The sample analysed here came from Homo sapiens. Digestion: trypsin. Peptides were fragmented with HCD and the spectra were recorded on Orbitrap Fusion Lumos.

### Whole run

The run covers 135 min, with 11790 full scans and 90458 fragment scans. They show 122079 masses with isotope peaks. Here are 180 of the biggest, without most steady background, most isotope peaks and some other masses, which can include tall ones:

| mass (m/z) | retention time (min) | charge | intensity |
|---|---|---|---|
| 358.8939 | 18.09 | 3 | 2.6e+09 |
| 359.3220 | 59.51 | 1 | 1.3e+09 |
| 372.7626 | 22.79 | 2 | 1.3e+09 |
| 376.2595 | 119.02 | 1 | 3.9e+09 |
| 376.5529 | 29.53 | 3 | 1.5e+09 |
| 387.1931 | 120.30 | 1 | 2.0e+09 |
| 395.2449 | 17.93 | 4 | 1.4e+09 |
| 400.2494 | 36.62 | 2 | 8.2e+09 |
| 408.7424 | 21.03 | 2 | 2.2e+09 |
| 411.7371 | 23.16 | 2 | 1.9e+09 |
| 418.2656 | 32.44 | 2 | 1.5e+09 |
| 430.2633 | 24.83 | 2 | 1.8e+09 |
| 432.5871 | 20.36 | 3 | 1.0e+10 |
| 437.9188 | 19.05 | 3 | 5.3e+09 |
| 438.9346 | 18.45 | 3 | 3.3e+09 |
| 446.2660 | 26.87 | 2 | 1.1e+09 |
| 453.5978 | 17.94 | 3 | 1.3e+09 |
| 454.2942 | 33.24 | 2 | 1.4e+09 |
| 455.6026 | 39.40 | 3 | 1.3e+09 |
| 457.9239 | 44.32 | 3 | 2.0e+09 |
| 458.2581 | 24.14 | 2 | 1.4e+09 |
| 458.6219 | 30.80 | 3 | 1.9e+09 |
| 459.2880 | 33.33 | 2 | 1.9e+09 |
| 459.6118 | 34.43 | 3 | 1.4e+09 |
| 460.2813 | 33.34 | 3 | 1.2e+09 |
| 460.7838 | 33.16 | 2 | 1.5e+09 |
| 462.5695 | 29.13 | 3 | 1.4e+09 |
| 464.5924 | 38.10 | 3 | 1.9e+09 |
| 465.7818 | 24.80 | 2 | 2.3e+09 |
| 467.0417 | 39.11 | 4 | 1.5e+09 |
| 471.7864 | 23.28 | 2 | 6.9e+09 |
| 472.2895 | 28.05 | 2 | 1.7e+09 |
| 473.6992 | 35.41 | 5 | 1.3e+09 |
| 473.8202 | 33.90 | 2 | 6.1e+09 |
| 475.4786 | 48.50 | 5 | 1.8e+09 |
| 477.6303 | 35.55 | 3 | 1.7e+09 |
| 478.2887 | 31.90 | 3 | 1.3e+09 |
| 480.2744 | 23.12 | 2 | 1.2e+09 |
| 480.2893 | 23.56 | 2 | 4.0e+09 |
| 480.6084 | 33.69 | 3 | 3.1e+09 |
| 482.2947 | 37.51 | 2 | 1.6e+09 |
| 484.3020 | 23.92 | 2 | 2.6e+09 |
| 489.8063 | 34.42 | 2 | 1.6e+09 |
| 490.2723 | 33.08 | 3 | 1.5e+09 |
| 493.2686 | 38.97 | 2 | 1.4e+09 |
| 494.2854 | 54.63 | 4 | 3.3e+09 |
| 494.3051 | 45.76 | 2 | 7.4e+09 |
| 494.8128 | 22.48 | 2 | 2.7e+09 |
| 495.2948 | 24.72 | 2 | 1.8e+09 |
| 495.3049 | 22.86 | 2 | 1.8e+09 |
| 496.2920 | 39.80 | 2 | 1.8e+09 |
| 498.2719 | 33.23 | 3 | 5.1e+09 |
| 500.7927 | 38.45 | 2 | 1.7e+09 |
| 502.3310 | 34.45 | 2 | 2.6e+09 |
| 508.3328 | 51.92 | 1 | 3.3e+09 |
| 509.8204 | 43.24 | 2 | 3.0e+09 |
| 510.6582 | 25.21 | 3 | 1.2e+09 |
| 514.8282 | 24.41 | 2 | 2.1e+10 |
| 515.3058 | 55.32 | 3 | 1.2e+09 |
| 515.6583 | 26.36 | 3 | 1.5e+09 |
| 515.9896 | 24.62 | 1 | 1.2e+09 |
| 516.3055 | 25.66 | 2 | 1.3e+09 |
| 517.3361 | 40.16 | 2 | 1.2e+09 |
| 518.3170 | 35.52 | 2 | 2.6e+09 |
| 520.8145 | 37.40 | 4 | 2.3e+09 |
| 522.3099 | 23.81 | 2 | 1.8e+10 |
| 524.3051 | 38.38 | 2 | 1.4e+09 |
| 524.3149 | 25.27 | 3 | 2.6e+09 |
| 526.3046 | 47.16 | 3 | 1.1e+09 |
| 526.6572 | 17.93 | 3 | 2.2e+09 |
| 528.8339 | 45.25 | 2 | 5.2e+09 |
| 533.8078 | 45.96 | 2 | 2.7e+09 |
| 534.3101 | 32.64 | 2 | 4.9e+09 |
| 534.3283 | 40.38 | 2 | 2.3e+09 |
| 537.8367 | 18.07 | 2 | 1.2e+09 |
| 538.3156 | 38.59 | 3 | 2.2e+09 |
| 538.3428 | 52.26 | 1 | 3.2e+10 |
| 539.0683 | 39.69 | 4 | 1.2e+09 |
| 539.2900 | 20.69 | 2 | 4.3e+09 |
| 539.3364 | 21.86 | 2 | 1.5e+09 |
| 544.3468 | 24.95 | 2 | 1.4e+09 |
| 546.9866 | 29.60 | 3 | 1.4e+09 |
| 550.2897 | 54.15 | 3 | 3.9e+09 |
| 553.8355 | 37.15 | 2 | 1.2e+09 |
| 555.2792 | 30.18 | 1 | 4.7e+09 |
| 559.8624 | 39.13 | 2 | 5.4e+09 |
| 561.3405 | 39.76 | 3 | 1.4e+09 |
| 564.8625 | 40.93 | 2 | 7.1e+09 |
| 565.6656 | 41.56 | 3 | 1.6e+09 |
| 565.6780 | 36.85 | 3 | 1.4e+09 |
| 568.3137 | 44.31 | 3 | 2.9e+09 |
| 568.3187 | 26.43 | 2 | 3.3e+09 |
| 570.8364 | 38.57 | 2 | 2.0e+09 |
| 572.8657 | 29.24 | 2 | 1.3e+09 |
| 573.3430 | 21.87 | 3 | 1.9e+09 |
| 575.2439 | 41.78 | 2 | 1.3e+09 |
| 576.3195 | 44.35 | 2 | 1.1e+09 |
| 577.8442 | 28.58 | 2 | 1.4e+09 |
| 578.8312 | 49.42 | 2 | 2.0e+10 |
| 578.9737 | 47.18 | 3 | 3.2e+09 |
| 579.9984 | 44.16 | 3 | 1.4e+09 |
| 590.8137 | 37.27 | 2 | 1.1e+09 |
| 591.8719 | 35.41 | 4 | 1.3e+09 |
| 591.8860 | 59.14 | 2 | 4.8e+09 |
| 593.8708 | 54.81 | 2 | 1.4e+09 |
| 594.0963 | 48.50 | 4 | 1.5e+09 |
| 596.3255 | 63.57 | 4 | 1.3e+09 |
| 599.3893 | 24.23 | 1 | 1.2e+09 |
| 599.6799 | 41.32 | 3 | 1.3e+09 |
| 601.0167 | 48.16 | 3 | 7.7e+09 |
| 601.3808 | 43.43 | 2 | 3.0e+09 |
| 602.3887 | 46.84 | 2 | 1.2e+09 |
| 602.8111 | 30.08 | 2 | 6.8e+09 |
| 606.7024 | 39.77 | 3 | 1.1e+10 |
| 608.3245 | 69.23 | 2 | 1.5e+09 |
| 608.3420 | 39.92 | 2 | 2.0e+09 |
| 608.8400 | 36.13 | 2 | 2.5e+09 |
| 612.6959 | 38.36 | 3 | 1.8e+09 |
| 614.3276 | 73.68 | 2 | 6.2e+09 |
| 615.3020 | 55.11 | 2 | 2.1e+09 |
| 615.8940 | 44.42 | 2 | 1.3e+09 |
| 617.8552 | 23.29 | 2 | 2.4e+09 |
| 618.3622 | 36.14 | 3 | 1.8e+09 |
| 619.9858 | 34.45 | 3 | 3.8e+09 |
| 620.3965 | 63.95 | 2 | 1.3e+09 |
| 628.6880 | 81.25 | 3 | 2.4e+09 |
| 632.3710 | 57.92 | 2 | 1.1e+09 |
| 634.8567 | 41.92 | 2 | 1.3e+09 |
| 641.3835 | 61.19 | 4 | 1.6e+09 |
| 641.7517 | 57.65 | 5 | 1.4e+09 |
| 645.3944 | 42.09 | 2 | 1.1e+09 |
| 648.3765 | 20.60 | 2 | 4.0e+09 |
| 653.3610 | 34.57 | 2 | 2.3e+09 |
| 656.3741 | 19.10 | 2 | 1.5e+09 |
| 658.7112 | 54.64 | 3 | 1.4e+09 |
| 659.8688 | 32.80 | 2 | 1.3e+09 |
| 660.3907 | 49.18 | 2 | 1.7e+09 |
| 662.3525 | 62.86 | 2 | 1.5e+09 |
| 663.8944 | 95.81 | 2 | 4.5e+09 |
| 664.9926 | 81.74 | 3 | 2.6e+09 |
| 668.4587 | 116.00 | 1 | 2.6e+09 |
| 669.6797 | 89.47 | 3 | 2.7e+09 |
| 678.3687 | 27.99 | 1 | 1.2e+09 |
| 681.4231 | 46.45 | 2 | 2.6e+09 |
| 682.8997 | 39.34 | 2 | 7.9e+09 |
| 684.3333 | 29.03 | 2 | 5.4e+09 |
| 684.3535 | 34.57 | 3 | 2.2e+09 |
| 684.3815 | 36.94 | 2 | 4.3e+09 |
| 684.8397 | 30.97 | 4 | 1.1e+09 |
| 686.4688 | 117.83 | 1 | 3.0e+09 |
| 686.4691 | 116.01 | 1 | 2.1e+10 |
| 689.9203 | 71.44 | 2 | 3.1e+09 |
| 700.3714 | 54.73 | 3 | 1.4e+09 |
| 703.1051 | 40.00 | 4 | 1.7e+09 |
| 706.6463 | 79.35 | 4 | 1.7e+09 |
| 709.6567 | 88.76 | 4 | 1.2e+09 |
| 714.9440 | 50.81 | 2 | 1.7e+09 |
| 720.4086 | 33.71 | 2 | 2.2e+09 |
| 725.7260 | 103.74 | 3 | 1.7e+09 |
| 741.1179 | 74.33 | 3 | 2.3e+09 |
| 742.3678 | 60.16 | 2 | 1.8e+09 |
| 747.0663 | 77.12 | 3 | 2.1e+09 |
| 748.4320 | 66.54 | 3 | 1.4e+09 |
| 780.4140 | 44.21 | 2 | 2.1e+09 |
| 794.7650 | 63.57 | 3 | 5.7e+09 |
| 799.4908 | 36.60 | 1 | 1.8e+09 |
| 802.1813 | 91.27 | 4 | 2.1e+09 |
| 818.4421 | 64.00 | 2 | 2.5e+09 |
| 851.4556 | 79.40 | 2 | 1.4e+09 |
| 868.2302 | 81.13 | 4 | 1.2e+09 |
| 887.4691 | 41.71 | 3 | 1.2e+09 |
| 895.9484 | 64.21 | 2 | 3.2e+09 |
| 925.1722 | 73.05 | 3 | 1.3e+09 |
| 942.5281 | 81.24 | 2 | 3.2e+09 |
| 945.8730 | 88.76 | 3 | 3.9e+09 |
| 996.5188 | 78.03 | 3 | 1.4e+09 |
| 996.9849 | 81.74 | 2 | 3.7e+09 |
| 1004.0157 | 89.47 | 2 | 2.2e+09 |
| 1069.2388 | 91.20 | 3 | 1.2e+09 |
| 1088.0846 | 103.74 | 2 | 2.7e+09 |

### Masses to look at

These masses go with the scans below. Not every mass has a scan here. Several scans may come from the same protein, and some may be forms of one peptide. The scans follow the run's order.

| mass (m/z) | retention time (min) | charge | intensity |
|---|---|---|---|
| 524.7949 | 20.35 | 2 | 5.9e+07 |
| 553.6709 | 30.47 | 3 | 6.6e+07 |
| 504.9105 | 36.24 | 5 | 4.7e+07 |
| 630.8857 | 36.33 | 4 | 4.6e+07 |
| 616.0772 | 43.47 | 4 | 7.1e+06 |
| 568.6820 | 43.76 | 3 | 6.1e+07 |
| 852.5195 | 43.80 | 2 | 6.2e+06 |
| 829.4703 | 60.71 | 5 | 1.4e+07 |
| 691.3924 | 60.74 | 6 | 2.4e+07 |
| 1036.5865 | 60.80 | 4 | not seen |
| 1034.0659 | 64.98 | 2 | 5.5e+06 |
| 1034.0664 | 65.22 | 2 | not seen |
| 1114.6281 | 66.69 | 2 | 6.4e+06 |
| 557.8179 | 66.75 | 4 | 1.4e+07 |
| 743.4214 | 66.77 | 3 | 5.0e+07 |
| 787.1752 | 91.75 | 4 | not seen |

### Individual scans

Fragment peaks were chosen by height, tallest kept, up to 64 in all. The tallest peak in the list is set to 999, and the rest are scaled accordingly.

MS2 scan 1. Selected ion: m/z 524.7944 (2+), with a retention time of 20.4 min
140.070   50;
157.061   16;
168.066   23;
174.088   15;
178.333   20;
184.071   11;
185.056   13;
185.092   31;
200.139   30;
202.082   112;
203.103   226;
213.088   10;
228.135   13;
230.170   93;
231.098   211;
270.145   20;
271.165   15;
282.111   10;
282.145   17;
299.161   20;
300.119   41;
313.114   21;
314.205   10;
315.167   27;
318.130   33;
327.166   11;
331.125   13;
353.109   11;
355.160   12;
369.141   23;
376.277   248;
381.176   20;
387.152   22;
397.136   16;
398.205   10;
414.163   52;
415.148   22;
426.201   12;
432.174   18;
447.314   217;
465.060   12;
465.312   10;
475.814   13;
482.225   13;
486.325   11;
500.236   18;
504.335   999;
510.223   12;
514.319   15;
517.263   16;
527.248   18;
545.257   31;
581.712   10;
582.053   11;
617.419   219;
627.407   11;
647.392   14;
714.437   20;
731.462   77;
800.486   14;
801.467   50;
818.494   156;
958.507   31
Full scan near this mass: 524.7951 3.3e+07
Best hit: TESNLGAK(+229.16) (confidence 99%)
From: Large ribosomal subunit protein mL46 (MRPL46, Q9H2W6)
Fragment matches: 504.335 y3; 376.277 y1; 203.103 a2; 617.419 y4; 447.314 y2; 231.098 b2; 818.494 y6; 202.082 int. SN; 230.170 tag ion; 731.462 y5; 414.163 b4-H2O; 801.467 y6-NH3; 300.119 b3-H2O; 318.130 b3; 545.257 b5; 200.139 int. NL-CO; 315.167 int. SNL; 415.148 b4-NH3; 313.114 int. ESN-H2O; 714.437 y5-NH3; 527.248 b5-H2O; 432.174 b4; 517.263 a5; 174.088 int. SN-CO; 800.486 y6-H2O; 331.125 int. ESN; 228.135 int. NL; 486.325 y3-H2O; 184.071 int. SN-H2O; 213.088 b2-H2O

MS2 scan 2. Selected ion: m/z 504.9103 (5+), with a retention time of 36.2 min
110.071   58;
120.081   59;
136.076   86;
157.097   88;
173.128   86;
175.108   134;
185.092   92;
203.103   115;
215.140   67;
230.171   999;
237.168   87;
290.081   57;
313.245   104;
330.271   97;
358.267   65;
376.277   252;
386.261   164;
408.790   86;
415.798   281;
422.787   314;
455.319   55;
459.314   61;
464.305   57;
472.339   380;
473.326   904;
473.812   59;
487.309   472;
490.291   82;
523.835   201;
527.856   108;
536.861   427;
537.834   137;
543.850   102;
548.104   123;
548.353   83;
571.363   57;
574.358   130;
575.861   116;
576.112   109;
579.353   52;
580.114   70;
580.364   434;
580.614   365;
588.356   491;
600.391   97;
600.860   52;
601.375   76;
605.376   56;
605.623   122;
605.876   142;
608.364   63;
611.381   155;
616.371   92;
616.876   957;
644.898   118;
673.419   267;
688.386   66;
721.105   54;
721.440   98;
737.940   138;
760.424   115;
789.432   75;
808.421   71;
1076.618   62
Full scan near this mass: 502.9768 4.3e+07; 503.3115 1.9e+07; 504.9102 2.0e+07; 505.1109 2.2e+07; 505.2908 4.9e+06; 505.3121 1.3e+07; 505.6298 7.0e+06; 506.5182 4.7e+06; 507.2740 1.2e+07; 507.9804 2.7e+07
Best hit: TTEK(+229.16)K(+229.16)ELC(+57.02)ELK(+229.16)PK(+229.16) (confidence 99%)
From: Cysteine and histidine-rich domain-containing protein 1 (CHORDC1, Q9UHD1)
Fragment matches: 230.171 tag ion; 616.876 y6 2+; 473.326 y2; 588.356 b6 2+; 487.309 int. EK(+229.16); 536.861 y5 2+; 472.339 y4 2+; 415.798 y3 2+; 673.419 y7 2+; 376.277 y1; 523.835 b5 2+; 611.381 y9 3+; 737.940 y8 2+; 175.108 a2; 644.898 b7 2+; 760.424 int. K(+229.16)ELC(+57.02); 203.103 b2; 527.856 y5-H2O 2+; 600.391 int. K(+229.16)EL; 185.092 b2-H2O; 237.168 y2 2+; 789.432 b9 2+; 358.267 y1-H2O; 608.364 y6-NH3 2+; 459.314 int. EK(+229.16)-CO; 290.081 int. C(+57.02)E; 455.319 y2-H2O; 579.353 b6-H2O 2+

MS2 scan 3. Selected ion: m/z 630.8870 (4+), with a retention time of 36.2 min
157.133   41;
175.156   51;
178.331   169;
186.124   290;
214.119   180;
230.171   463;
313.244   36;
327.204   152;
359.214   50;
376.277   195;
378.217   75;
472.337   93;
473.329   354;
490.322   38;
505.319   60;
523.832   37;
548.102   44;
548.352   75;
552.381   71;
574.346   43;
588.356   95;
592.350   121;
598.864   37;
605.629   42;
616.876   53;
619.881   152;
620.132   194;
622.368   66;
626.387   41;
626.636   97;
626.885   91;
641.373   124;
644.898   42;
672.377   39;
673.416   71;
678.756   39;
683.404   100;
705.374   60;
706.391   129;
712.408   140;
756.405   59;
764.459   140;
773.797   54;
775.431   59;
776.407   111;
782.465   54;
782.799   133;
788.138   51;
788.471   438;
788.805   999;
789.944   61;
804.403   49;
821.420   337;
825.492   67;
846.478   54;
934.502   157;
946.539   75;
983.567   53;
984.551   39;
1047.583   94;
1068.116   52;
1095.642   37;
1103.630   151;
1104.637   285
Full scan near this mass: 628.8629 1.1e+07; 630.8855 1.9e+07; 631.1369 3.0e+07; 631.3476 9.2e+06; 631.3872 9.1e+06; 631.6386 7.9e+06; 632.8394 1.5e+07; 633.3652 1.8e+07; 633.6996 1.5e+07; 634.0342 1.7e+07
Same neutral mass as scan 2, at another charge and at about the same time. Shared peaks include that scan's b5 2+, b6 2+, b7 2+, y1, y2, y4 2+, y6 2+ and y7 2+.
Best hit: TTEK(+229.16)K(+229.16)ELC(+57.02)ELK(+229.16)PK(+229.16) (confidence 99%)
From: Cysteine and histidine-rich domain-containing protein 1 (CHORDC1, Q9UHD1)
Fragment matches: 230.171 tag ion; 473.329 y2; 376.277 y1; 683.404 b11 3+; 626.636 p-NH3 4+; 588.356 b6 2+; 472.337 y4 2+; 626.885 p-NH3 4+ M+1; 548.352 y10 4+ M+1; 673.416 y7 2+; 616.876 y6 2+; 548.102 y10 4+; 644.898 b7 2+; 605.629 y12 4+; 626.387 p-H2O 4+; 672.377 b4-NH3; 523.832 b5 2+

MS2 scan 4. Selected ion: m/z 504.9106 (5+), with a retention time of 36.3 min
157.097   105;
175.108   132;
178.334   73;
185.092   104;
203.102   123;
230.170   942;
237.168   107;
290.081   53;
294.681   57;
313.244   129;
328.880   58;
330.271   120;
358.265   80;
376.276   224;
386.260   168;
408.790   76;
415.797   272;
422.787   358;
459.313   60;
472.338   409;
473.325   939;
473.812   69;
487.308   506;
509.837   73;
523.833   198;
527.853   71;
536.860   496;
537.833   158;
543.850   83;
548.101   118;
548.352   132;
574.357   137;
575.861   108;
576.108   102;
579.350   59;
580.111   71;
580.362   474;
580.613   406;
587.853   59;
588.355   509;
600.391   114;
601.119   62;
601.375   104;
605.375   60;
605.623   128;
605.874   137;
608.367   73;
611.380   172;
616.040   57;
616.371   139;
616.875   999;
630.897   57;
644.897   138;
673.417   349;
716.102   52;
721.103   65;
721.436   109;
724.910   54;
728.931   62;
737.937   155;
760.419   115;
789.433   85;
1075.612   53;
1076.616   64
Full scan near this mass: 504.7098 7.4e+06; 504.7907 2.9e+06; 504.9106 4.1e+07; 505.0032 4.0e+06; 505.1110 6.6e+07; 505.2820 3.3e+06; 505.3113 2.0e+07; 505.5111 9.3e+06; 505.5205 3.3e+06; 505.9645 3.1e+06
Same precursor as scan 2 and at about the same time. Recurring here: that scan's y2 2+, y3 2+, y4 2+, y5 2+, y6 2+, y7 2+, y8 2+ and y9 3+.
Best hit: TTEK(+229.16)K(+229.16)ELC(+57.02)ELK(+229.16)PK(+229.16) (confidence 99%)
From: Cysteine and histidine-rich domain-containing protein 1 (CHORDC1, Q9UHD1)
Fragment matches: 616.875 y6 2+; 230.170 tag ion; 473.325 y2; 588.355 b6 2+; 487.308 int. EK(+229.16); 536.860 y5 2+; 472.338 y4 2+; 673.417 y7 2+; 415.797 y3 2+; 376.276 y1; 523.833 b5 2+; 611.380 y9 3+; 737.937 y8 2+; 644.897 b7 2+; 175.108 a2; 203.102 b2; 760.419 int. K(+229.16)ELC(+57.02); 600.391 int. K(+229.16)EL; 237.168 y2 2+; 185.092 b2-H2O; 789.433 b9 2+; 358.265 y1-H2O; 608.367 y6-NH3 2+; 527.853 y5-H2O 2+; 728.931 y8-H2O 2+; 459.313 int. EK(+229.16)-CO; 579.350 b6-H2O 2+; 724.910 b8 2+; 290.081 int. C(+57.02)E

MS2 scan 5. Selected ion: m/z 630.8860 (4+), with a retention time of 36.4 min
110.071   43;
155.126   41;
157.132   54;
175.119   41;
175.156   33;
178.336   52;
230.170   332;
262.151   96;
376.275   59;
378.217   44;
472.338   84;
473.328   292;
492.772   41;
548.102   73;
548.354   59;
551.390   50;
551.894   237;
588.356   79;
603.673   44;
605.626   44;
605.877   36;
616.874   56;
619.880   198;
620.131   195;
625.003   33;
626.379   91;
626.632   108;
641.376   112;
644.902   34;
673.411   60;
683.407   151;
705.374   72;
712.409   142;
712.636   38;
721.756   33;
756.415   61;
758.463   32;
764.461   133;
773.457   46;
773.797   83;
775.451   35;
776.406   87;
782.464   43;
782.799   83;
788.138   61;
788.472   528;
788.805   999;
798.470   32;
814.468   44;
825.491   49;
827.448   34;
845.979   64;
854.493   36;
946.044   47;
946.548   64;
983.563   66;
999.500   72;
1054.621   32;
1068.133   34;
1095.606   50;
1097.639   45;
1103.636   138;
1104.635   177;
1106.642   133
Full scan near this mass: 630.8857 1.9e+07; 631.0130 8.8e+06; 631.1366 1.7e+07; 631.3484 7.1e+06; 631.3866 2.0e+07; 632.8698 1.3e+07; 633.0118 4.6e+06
Same neutral mass as scan 2, in a different charge state and at about the same time. The peaks in common include scan 2's b6 2+, b7 2+, y1, y2, y4 2+, y6 2+ and y7 2+.
Best hit: TTEK(+229.16)K(+229.16)ELC(+57.02)ELK(+229.16)PK(+229.16) (confidence 99%)
From: Cysteine and histidine-rich domain-containing protein 1 (CHORDC1, Q9UHD1)
Fragment matches: 230.170 tag ion; 473.328 y2; 683.407 b11 3+; 626.632 p-NH3 4+; 626.379 p-H2O 4+; 472.338 y4 2+; 588.356 b6 2+; 548.102 y10 4+; 845.979 b10 2+; 673.411 y7 2+; 548.354 y10 4+ M+1; 376.275 y1; 616.874 y6 2+; 605.626 y12 4+; 605.877 y12 4+ M+1; 644.902 b7 2+

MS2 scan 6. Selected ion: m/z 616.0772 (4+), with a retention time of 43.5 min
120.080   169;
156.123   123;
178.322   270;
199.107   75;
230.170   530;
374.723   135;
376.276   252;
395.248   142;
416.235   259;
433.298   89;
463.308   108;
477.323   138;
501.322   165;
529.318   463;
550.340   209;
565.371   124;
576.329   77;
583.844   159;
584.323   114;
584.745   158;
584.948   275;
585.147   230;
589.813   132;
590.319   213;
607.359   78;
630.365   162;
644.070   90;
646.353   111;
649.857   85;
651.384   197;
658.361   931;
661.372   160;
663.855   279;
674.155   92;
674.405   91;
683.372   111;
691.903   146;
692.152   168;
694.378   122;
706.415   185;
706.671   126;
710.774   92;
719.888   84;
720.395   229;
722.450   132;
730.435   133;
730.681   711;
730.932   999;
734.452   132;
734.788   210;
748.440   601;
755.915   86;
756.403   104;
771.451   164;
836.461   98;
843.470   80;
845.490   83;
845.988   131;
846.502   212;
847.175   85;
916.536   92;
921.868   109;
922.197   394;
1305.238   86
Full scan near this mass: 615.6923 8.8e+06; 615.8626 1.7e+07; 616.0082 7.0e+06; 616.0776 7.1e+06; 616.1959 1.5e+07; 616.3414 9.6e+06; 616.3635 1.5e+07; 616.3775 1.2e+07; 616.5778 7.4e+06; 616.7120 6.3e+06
Best hit: RK(+229.16)TSDFNTFLAQEGC(+57.02)TK(+229.16) (confidence 90%)
From: Cysteine and histidine-rich domain-containing protein 1 (CHORDC1, Q9UHD1)
Fragment matches: 230.170 tag ion; 663.855 b9 2+; 376.276 y1; 720.395 b10 2+; 590.319 b8 2+; 120.080 F immonium; 477.323 y2; 694.378 y4; 755.915 b11 2+

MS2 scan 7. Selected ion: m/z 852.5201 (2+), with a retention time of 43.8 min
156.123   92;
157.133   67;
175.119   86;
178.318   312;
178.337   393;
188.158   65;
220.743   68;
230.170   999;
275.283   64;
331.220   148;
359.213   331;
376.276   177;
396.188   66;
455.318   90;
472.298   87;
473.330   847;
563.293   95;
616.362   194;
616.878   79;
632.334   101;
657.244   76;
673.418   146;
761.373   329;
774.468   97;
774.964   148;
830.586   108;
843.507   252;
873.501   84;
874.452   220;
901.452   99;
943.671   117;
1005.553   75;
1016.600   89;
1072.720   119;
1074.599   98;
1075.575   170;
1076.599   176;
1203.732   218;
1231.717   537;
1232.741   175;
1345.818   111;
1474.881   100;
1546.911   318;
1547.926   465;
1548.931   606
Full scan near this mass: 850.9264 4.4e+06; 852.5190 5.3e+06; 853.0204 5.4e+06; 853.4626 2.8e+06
Against scan 5, this peptide measures about 816.49 Da lighter. Shared peaks include that scan's y1, y2, y6 2+ and y7 2+.
Best hit: (+229.16)-ELC(+57.02)ELK(+229.16)PK(+229.16) (confidence 99%)
From: Cysteine and histidine-rich domain-containing protein 1 (CHORDC1, Q9UHD1)
Fragment matches: 230.170 tag ion; 473.330 y2; 1231.717 b6; 359.213 b1; 761.373 b4; 843.507 p-H2O 2+; 874.452 b5; 616.362 b6 2+; 376.276 y1; 1232.741 y6; 331.220 a1; 673.418 y7 2+; 1072.720 y5; 943.671 y4; 1345.818 y7; 830.586 y3; 632.334 b3; 455.318 y2-H2O; 472.298 b2; 616.878 y6 2+

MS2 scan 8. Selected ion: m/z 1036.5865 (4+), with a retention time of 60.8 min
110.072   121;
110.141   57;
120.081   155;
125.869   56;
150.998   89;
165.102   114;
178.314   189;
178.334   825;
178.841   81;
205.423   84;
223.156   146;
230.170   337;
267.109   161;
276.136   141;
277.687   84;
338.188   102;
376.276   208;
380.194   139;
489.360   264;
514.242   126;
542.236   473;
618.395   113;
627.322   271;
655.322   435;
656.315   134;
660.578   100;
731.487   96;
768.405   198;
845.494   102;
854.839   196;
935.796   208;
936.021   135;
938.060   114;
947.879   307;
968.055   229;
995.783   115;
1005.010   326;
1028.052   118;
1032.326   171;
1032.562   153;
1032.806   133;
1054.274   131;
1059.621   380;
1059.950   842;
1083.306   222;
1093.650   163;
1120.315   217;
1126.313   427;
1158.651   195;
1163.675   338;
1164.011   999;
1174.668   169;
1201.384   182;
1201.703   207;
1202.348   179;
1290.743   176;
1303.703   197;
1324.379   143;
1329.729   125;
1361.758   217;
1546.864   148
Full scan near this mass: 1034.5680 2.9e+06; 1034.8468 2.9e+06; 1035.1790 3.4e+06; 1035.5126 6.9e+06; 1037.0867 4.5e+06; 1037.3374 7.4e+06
Best hit: FQEHIIQAPK(+229.16)PVEAIK(+229.16)RPSPDEPMTNLELK(+229.16) (confidence 90%)
From: Cysteine and histidine-rich domain-containing protein 1 (CHORDC1, Q9UHD1)
Fragment matches: 1059.950 y22 3+ M+1; 542.236 b4; 655.322 b5; 1059.621 y22 3+; 1163.675 y16 2+; 230.170 tag ion; 627.322 a5; 489.360 y2; 1083.306 y23 3+; 1361.758 y20 2+; 376.276 y1; 768.405 b6; 1303.703 y9; 1201.384 y26 3+; 1032.326 p-NH3 4+; 1174.668 y8; 120.081 F immonium; 276.136 b2; 380.194 int. EHI; 514.242 a4; 110.072 H immonium; 618.395 y3; 731.487 y4

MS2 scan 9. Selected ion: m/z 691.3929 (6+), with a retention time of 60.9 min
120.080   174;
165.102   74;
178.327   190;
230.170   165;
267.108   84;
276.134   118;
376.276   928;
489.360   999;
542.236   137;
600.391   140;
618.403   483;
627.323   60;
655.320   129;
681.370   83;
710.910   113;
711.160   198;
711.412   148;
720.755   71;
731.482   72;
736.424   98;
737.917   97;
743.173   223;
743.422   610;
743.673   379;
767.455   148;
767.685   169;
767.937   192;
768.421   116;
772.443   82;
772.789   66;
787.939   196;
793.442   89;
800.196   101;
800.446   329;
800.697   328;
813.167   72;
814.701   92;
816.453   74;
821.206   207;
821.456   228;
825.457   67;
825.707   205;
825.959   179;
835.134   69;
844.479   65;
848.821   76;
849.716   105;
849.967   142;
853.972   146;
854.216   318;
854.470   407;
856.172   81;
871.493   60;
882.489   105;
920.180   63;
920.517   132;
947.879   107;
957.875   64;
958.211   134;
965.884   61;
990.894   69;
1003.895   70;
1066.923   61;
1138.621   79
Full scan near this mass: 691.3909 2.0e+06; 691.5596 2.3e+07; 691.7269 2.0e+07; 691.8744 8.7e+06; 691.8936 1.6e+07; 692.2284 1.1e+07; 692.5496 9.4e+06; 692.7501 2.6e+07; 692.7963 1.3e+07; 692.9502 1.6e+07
Same neutral mass as scan 8, at another charge and at about the same time. Recurring here: that scan's b2, b4, b5, y1, y2, y3 and y4.
Best hit: FQEHIIQAPK(+229.16)PVEAIK(+229.16)RPSPDEPMTNLELK(+229.16) (confidence 90%)
From: Cysteine and histidine-rich domain-containing protein 1 (CHORDC1, Q9UHD1)
Fragment matches: 489.360 y2; 376.276 y1; 618.403 y3; 120.080 F immonium; 230.170 tag ion; 711.412 b10 2+; 600.391 y3-H2O; 542.236 b4; 655.320 b5; 276.134 b2; 731.482 y4; 627.323 a5

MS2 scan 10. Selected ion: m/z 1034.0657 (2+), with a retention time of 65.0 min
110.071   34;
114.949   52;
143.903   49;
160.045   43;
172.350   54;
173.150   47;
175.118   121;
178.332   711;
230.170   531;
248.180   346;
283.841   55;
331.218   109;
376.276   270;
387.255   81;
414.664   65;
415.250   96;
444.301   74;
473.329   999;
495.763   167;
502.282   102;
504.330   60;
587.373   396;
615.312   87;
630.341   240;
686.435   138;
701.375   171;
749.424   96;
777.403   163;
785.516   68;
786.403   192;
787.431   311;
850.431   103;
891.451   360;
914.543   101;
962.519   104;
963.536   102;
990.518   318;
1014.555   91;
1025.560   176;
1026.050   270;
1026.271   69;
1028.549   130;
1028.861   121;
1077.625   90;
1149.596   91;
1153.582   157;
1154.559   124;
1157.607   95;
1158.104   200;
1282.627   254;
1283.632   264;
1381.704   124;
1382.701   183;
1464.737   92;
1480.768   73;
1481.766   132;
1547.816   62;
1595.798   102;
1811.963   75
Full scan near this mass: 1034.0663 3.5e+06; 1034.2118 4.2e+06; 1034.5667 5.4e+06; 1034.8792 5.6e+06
Best hit: (+229.16)-GQSQFNVYEVVNPK(+229.16) (confidence 99%)
From: Copine-8 (CPNE8, Q86YQ8)
Fragment matches: 473.329 y2; 230.170 tag ion; 587.373 y3; 891.451 b6; 990.518 b7; 376.276 y1; 1283.632 b9 M+1; 1282.627 b9; 630.341 b4; 1382.701 b10 M+1; 1025.560 p-NH3 2+; 777.403 b5; 1153.582 b8; 686.435 y4; 1481.766 b11 M+1; 1381.704 b10; 502.282 b3; 914.543 y6; 415.250 b2; 1077.625 y7; 387.255 a2; 1480.768 b11; 785.516 y5

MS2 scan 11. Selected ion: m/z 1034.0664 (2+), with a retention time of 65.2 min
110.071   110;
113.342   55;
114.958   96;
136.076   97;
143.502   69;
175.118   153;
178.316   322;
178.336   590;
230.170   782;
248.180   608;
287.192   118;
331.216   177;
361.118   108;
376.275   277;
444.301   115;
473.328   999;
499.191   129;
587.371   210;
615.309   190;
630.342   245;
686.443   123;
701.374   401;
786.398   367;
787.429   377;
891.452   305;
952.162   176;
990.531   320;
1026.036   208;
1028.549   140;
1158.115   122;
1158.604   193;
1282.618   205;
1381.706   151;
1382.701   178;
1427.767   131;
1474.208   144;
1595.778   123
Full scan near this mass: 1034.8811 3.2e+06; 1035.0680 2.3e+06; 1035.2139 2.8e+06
The same precursor as scan 10 and at about the same time. Recurring here: that scan's b6, b7, b9, b10, y1, y2, y3 and y4.
Best hit: (+229.16)-GQSQFNVYEVVNPK(+229.16) (confidence 99%)
From: Copine-8 (CPNE8, Q86YQ8)
Fragment matches: 473.328 y2; 230.170 tag ion; 990.531 b7; 891.452 b6; 376.275 y1; 630.342 b4; 587.371 y3; 1282.618 b9; 1382.701 b10 M+1; 1381.706 b10; 686.443 y4; 287.192 b1; 136.076 Y immonium

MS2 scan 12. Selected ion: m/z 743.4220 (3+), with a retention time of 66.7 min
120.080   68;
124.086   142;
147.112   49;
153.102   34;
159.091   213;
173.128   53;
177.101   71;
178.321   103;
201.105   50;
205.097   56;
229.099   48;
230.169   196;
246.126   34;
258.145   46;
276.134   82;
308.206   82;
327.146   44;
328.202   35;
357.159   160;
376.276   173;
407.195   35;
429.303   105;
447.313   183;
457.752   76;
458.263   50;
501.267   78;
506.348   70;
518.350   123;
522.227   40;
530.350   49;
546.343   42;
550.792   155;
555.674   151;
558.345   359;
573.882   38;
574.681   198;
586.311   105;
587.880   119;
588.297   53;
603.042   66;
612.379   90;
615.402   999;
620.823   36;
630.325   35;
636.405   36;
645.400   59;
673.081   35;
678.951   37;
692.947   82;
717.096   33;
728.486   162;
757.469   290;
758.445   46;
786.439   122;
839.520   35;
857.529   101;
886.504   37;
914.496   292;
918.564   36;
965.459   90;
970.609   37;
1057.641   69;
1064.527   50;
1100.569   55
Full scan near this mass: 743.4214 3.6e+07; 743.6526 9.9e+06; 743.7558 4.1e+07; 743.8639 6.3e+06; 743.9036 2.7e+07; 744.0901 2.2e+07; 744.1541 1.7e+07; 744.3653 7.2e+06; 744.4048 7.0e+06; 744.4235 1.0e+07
Best hit: K(+229.16)AEPMQWASLELPAAK(+229.16) (confidence 95%)
From: Cysteine and histidine-rich domain-containing protein 1 (CHORDC1, Q9UHD1)
Fragment matches: 615.402 y4; 558.345 b3; 914.496 b6; 159.091 W immonium; 230.169 tag ion; 447.313 y2; 376.276 y1; 728.486 y5; 357.159 int. PMQ; 550.792 b7 2+; 518.350 y3; 786.439 b5; 586.311 b8 2+; 429.303 b2; 857.529 y6; 308.206 y4 2+; 457.752 b6 2+; 1057.641 y8; 1100.569 b7; 201.105 int. PM-CO; 530.350 a3; 229.099 int. PM; 758.445 a5; 886.504 a6; 970.609 y7; 620.823 b9-H2O 2+; 328.202 b4 2+; 839.520 y6-H2O

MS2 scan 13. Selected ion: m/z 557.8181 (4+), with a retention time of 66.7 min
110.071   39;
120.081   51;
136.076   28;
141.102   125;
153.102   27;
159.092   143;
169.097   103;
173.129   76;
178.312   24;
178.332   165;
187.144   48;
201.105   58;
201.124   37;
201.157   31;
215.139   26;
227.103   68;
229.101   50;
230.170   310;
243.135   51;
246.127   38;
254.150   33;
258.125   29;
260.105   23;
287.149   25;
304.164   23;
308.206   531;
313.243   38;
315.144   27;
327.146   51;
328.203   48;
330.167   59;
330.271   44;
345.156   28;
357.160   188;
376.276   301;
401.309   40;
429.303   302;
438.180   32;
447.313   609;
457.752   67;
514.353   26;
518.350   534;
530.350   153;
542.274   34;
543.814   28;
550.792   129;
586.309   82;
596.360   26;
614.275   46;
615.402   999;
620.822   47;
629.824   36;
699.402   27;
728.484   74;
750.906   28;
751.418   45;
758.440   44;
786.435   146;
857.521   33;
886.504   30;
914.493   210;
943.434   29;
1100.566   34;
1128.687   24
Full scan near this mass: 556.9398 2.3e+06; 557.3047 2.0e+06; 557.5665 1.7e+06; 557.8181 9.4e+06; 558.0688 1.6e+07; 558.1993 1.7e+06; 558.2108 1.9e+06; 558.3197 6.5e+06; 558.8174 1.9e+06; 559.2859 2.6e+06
The same neutral mass as scan 12, in a different charge state and at about the same time. Recurring here: scan 12's b8 2+, y1, y2, y3, y4, y4 2+, y5 and y6.
Best hit: K(+229.16)AEPMQWASLELPAAK(+229.16) (confidence 95%) / (+229.16)-KAEPMQWASLELPAAK(+229.16) (confidence 5%)
The peaks do not settle the modification site.
From: Cysteine and histidine-rich domain-containing protein 1 (CHORDC1, Q9UHD1)
Fragment matches (top candidate): 615.402 y4; 447.313 y2; 518.350 y3; 308.206 y4 2+; 230.170 tag ion; 429.303 b2; 376.276 y1; 914.493 b6; 357.160 int. PMQ; 530.350 a3; 786.435 b5; 159.092 W immonium; 550.792 b7 2+; 141.102 int. PA-CO; 169.097 int. PA; 586.309 b8 2+; 173.129 int. SL-CO; 728.484 y5; 227.103 int. EP; 457.752 b6 2+; 330.167 int. SLE; 201.105 int. PM-CO; 327.146 int. WAS-H2O; 243.135 int. LE; 229.101 int. PM; 328.203 b4 2+; 620.822 b9-H2O 2+; 614.275 int. PMQWA; 330.271 a1; 758.440 a5; 401.309 a2; 201.124 int. SL; 629.824 b9 2+; 542.274 b7-NH3 2+; 1100.566 b7; 857.521 y6; 886.504 a6; 258.125 int. WA; 345.156 int. WAS; 315.144 int. QW; 215.139 int. LE-CO; 287.149 int. QW-CO; 1128.687 y9; 260.105 int. MQ

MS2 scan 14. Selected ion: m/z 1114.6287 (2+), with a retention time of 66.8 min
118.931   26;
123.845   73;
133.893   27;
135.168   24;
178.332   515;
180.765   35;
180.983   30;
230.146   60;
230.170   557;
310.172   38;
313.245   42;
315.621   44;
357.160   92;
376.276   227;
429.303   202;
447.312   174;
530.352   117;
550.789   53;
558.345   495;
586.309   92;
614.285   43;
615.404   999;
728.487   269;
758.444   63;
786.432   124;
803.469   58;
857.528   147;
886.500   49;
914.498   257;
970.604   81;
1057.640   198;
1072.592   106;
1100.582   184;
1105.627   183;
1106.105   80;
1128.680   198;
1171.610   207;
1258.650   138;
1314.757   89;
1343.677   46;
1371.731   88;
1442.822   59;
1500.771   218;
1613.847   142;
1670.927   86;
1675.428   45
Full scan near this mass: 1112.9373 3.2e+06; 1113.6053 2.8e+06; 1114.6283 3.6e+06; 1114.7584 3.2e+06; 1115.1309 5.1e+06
The same neutral mass as scan 13, in a different charge state and at about the same time. Recurring here: scan 13's b7, b8 2+, y1, y2, y4, y5, y6 and y9.
Best hit: K(+229.16)AEPMQWASLELPAAK(+229.16) (confidence 99%)
From: Cysteine and histidine-rich domain-containing protein 1 (CHORDC1, Q9UHD1)
Fragment matches: 615.404 y4; 230.170 tag ion; 558.345 b3; 728.487 y5; 914.498 b6; 376.276 y1; 1500.771 b11; 1171.610 b8; 429.303 b2; 1128.680 y9; 1057.640 y8; 1100.582 b7; 1105.627 p-H2O 2+; 447.312 y2; 857.528 y6; 1613.847 b12; 1258.650 b9; 786.432 b5; 530.352 a3; 586.309 b8 2+; 357.160 int. PMQ; 1314.757 y10; 1371.731 b10; 1670.927 y13; 970.604 y7; 1106.105 p-NH3 2+; 758.444 a5; 1442.822 y11; 886.500 a6

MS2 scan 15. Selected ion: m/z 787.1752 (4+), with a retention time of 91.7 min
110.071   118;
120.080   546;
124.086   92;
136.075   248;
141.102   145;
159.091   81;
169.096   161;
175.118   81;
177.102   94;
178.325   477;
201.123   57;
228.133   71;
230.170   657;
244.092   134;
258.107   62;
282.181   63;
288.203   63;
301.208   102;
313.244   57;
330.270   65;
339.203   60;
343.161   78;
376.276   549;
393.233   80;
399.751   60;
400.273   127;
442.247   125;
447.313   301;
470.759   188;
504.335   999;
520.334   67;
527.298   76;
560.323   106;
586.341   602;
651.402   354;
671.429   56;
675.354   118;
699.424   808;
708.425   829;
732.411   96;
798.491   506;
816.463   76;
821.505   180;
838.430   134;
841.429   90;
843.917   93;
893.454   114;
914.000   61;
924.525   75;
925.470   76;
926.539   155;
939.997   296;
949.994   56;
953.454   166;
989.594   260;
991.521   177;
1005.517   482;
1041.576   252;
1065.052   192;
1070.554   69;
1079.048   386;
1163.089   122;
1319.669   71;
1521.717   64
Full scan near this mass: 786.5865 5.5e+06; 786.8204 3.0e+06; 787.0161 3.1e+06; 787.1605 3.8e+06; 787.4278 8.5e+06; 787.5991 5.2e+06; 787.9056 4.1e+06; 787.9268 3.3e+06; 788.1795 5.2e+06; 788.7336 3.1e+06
Best hit: (+229.16)-AVGEIVQDYDSDK(+229.16)MFPALGFGAK(+229.16) (confidence 99%)
From: Copine-8 (CPNE8, Q86YQ8)
Fragment matches: 504.335 y3; 708.425 y5; 699.424 b5; 230.170 tag ion; 586.341 b4; 376.276 y1; 120.080 F immonium; 798.491 b6; 1005.517 b14 2+; 1079.048 b15 2+; 651.402 y4; 447.313 y2; 939.997 b13 2+; 989.594 y8; 1041.576 b8; 136.075 Y immonium; 821.505 y6; 169.096 int. PA; 926.539 b7; 141.102 int. PA-CO; 244.092 int. QD; 400.273 b2; 1163.089 b17 2+; 675.354 int. DSDK(+229.16); 560.323 y9-NH3 2+; 301.208 b1; 343.161 int. VQD; 228.133 int. VQ; 1319.669 b10; 1521.717 b12; 282.181 int. PAL; 339.203 int. PALG; 671.429 a5

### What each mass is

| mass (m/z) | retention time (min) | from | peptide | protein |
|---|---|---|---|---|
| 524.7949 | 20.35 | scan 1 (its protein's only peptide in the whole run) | TESNLGAK(+229.16) | MRPL46 (rests on one peptide) |
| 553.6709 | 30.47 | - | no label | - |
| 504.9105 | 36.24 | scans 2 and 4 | TTEK(+229.16)K(+229.16)ELC(+57.02)ELK(+229.16)PK(+229.16) | CHORDC1 |
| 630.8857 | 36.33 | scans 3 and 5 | TTEK(+229.16)K(+229.16)ELC(+57.02)ELK(+229.16)PK(+229.16) | CHORDC1 |
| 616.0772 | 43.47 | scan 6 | RK(+229.16)TSDFNTFLAQEGC(+57.02)TK(+229.16) | CHORDC1 |
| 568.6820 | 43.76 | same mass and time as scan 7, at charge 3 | (+229.16)-ELC(+57.02)ELK(+229.16)PK(+229.16) | CHORDC1 |
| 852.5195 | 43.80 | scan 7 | (+229.16)-ELC(+57.02)ELK(+229.16)PK(+229.16) | CHORDC1 |
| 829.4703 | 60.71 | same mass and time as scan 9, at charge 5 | FQEHIIQAPK(+229.16)PVEAIK(+229.16)RPSPDEPMTNLELK(+229.16) | CHORDC1 |
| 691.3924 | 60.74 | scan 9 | FQEHIIQAPK(+229.16)PVEAIK(+229.16)RPSPDEPMTNLELK(+229.16) | CHORDC1 |
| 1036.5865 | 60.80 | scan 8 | FQEHIIQAPK(+229.16)PVEAIK(+229.16)RPSPDEPMTNLELK(+229.16) | CHORDC1 |
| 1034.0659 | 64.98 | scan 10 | (+229.16)-GQSQFNVYEVVNPK(+229.16) | CPNE8 |
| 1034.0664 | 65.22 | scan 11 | (+229.16)-GQSQFNVYEVVNPK(+229.16) | CPNE8 |
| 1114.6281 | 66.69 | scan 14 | K(+229.16)AEPMQWASLELPAAK(+229.16) | CHORDC1 |
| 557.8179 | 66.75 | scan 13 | K(+229.16)AEPMQWASLELPAAK(+229.16) (site uncertain) | CHORDC1 |
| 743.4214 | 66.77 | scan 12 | K(+229.16)AEPMQWASLELPAAK(+229.16) | CHORDC1 |
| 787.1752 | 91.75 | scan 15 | (+229.16)-AVGEIVQDYDSDK(+229.16)MFPALGFGAK(+229.16) | CPNE8 |

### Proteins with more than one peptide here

- Scans 2, 3, 4, 5, 6, 7, 8, 9, 12, 13 and 14: 5 peptides of Cysteine and histidine-rich domain-containing protein 1 (CHORDC1, Q9UHD1). These scans cover residues 79-121, 197-213 and 306-321 of its 332 residues.
- Scans 10, 11 and 15: 2 peptides of Copine-8 (CPNE8, Q86YQ8). These scans cover residues 258-271 and 346-368 of its 564 residues.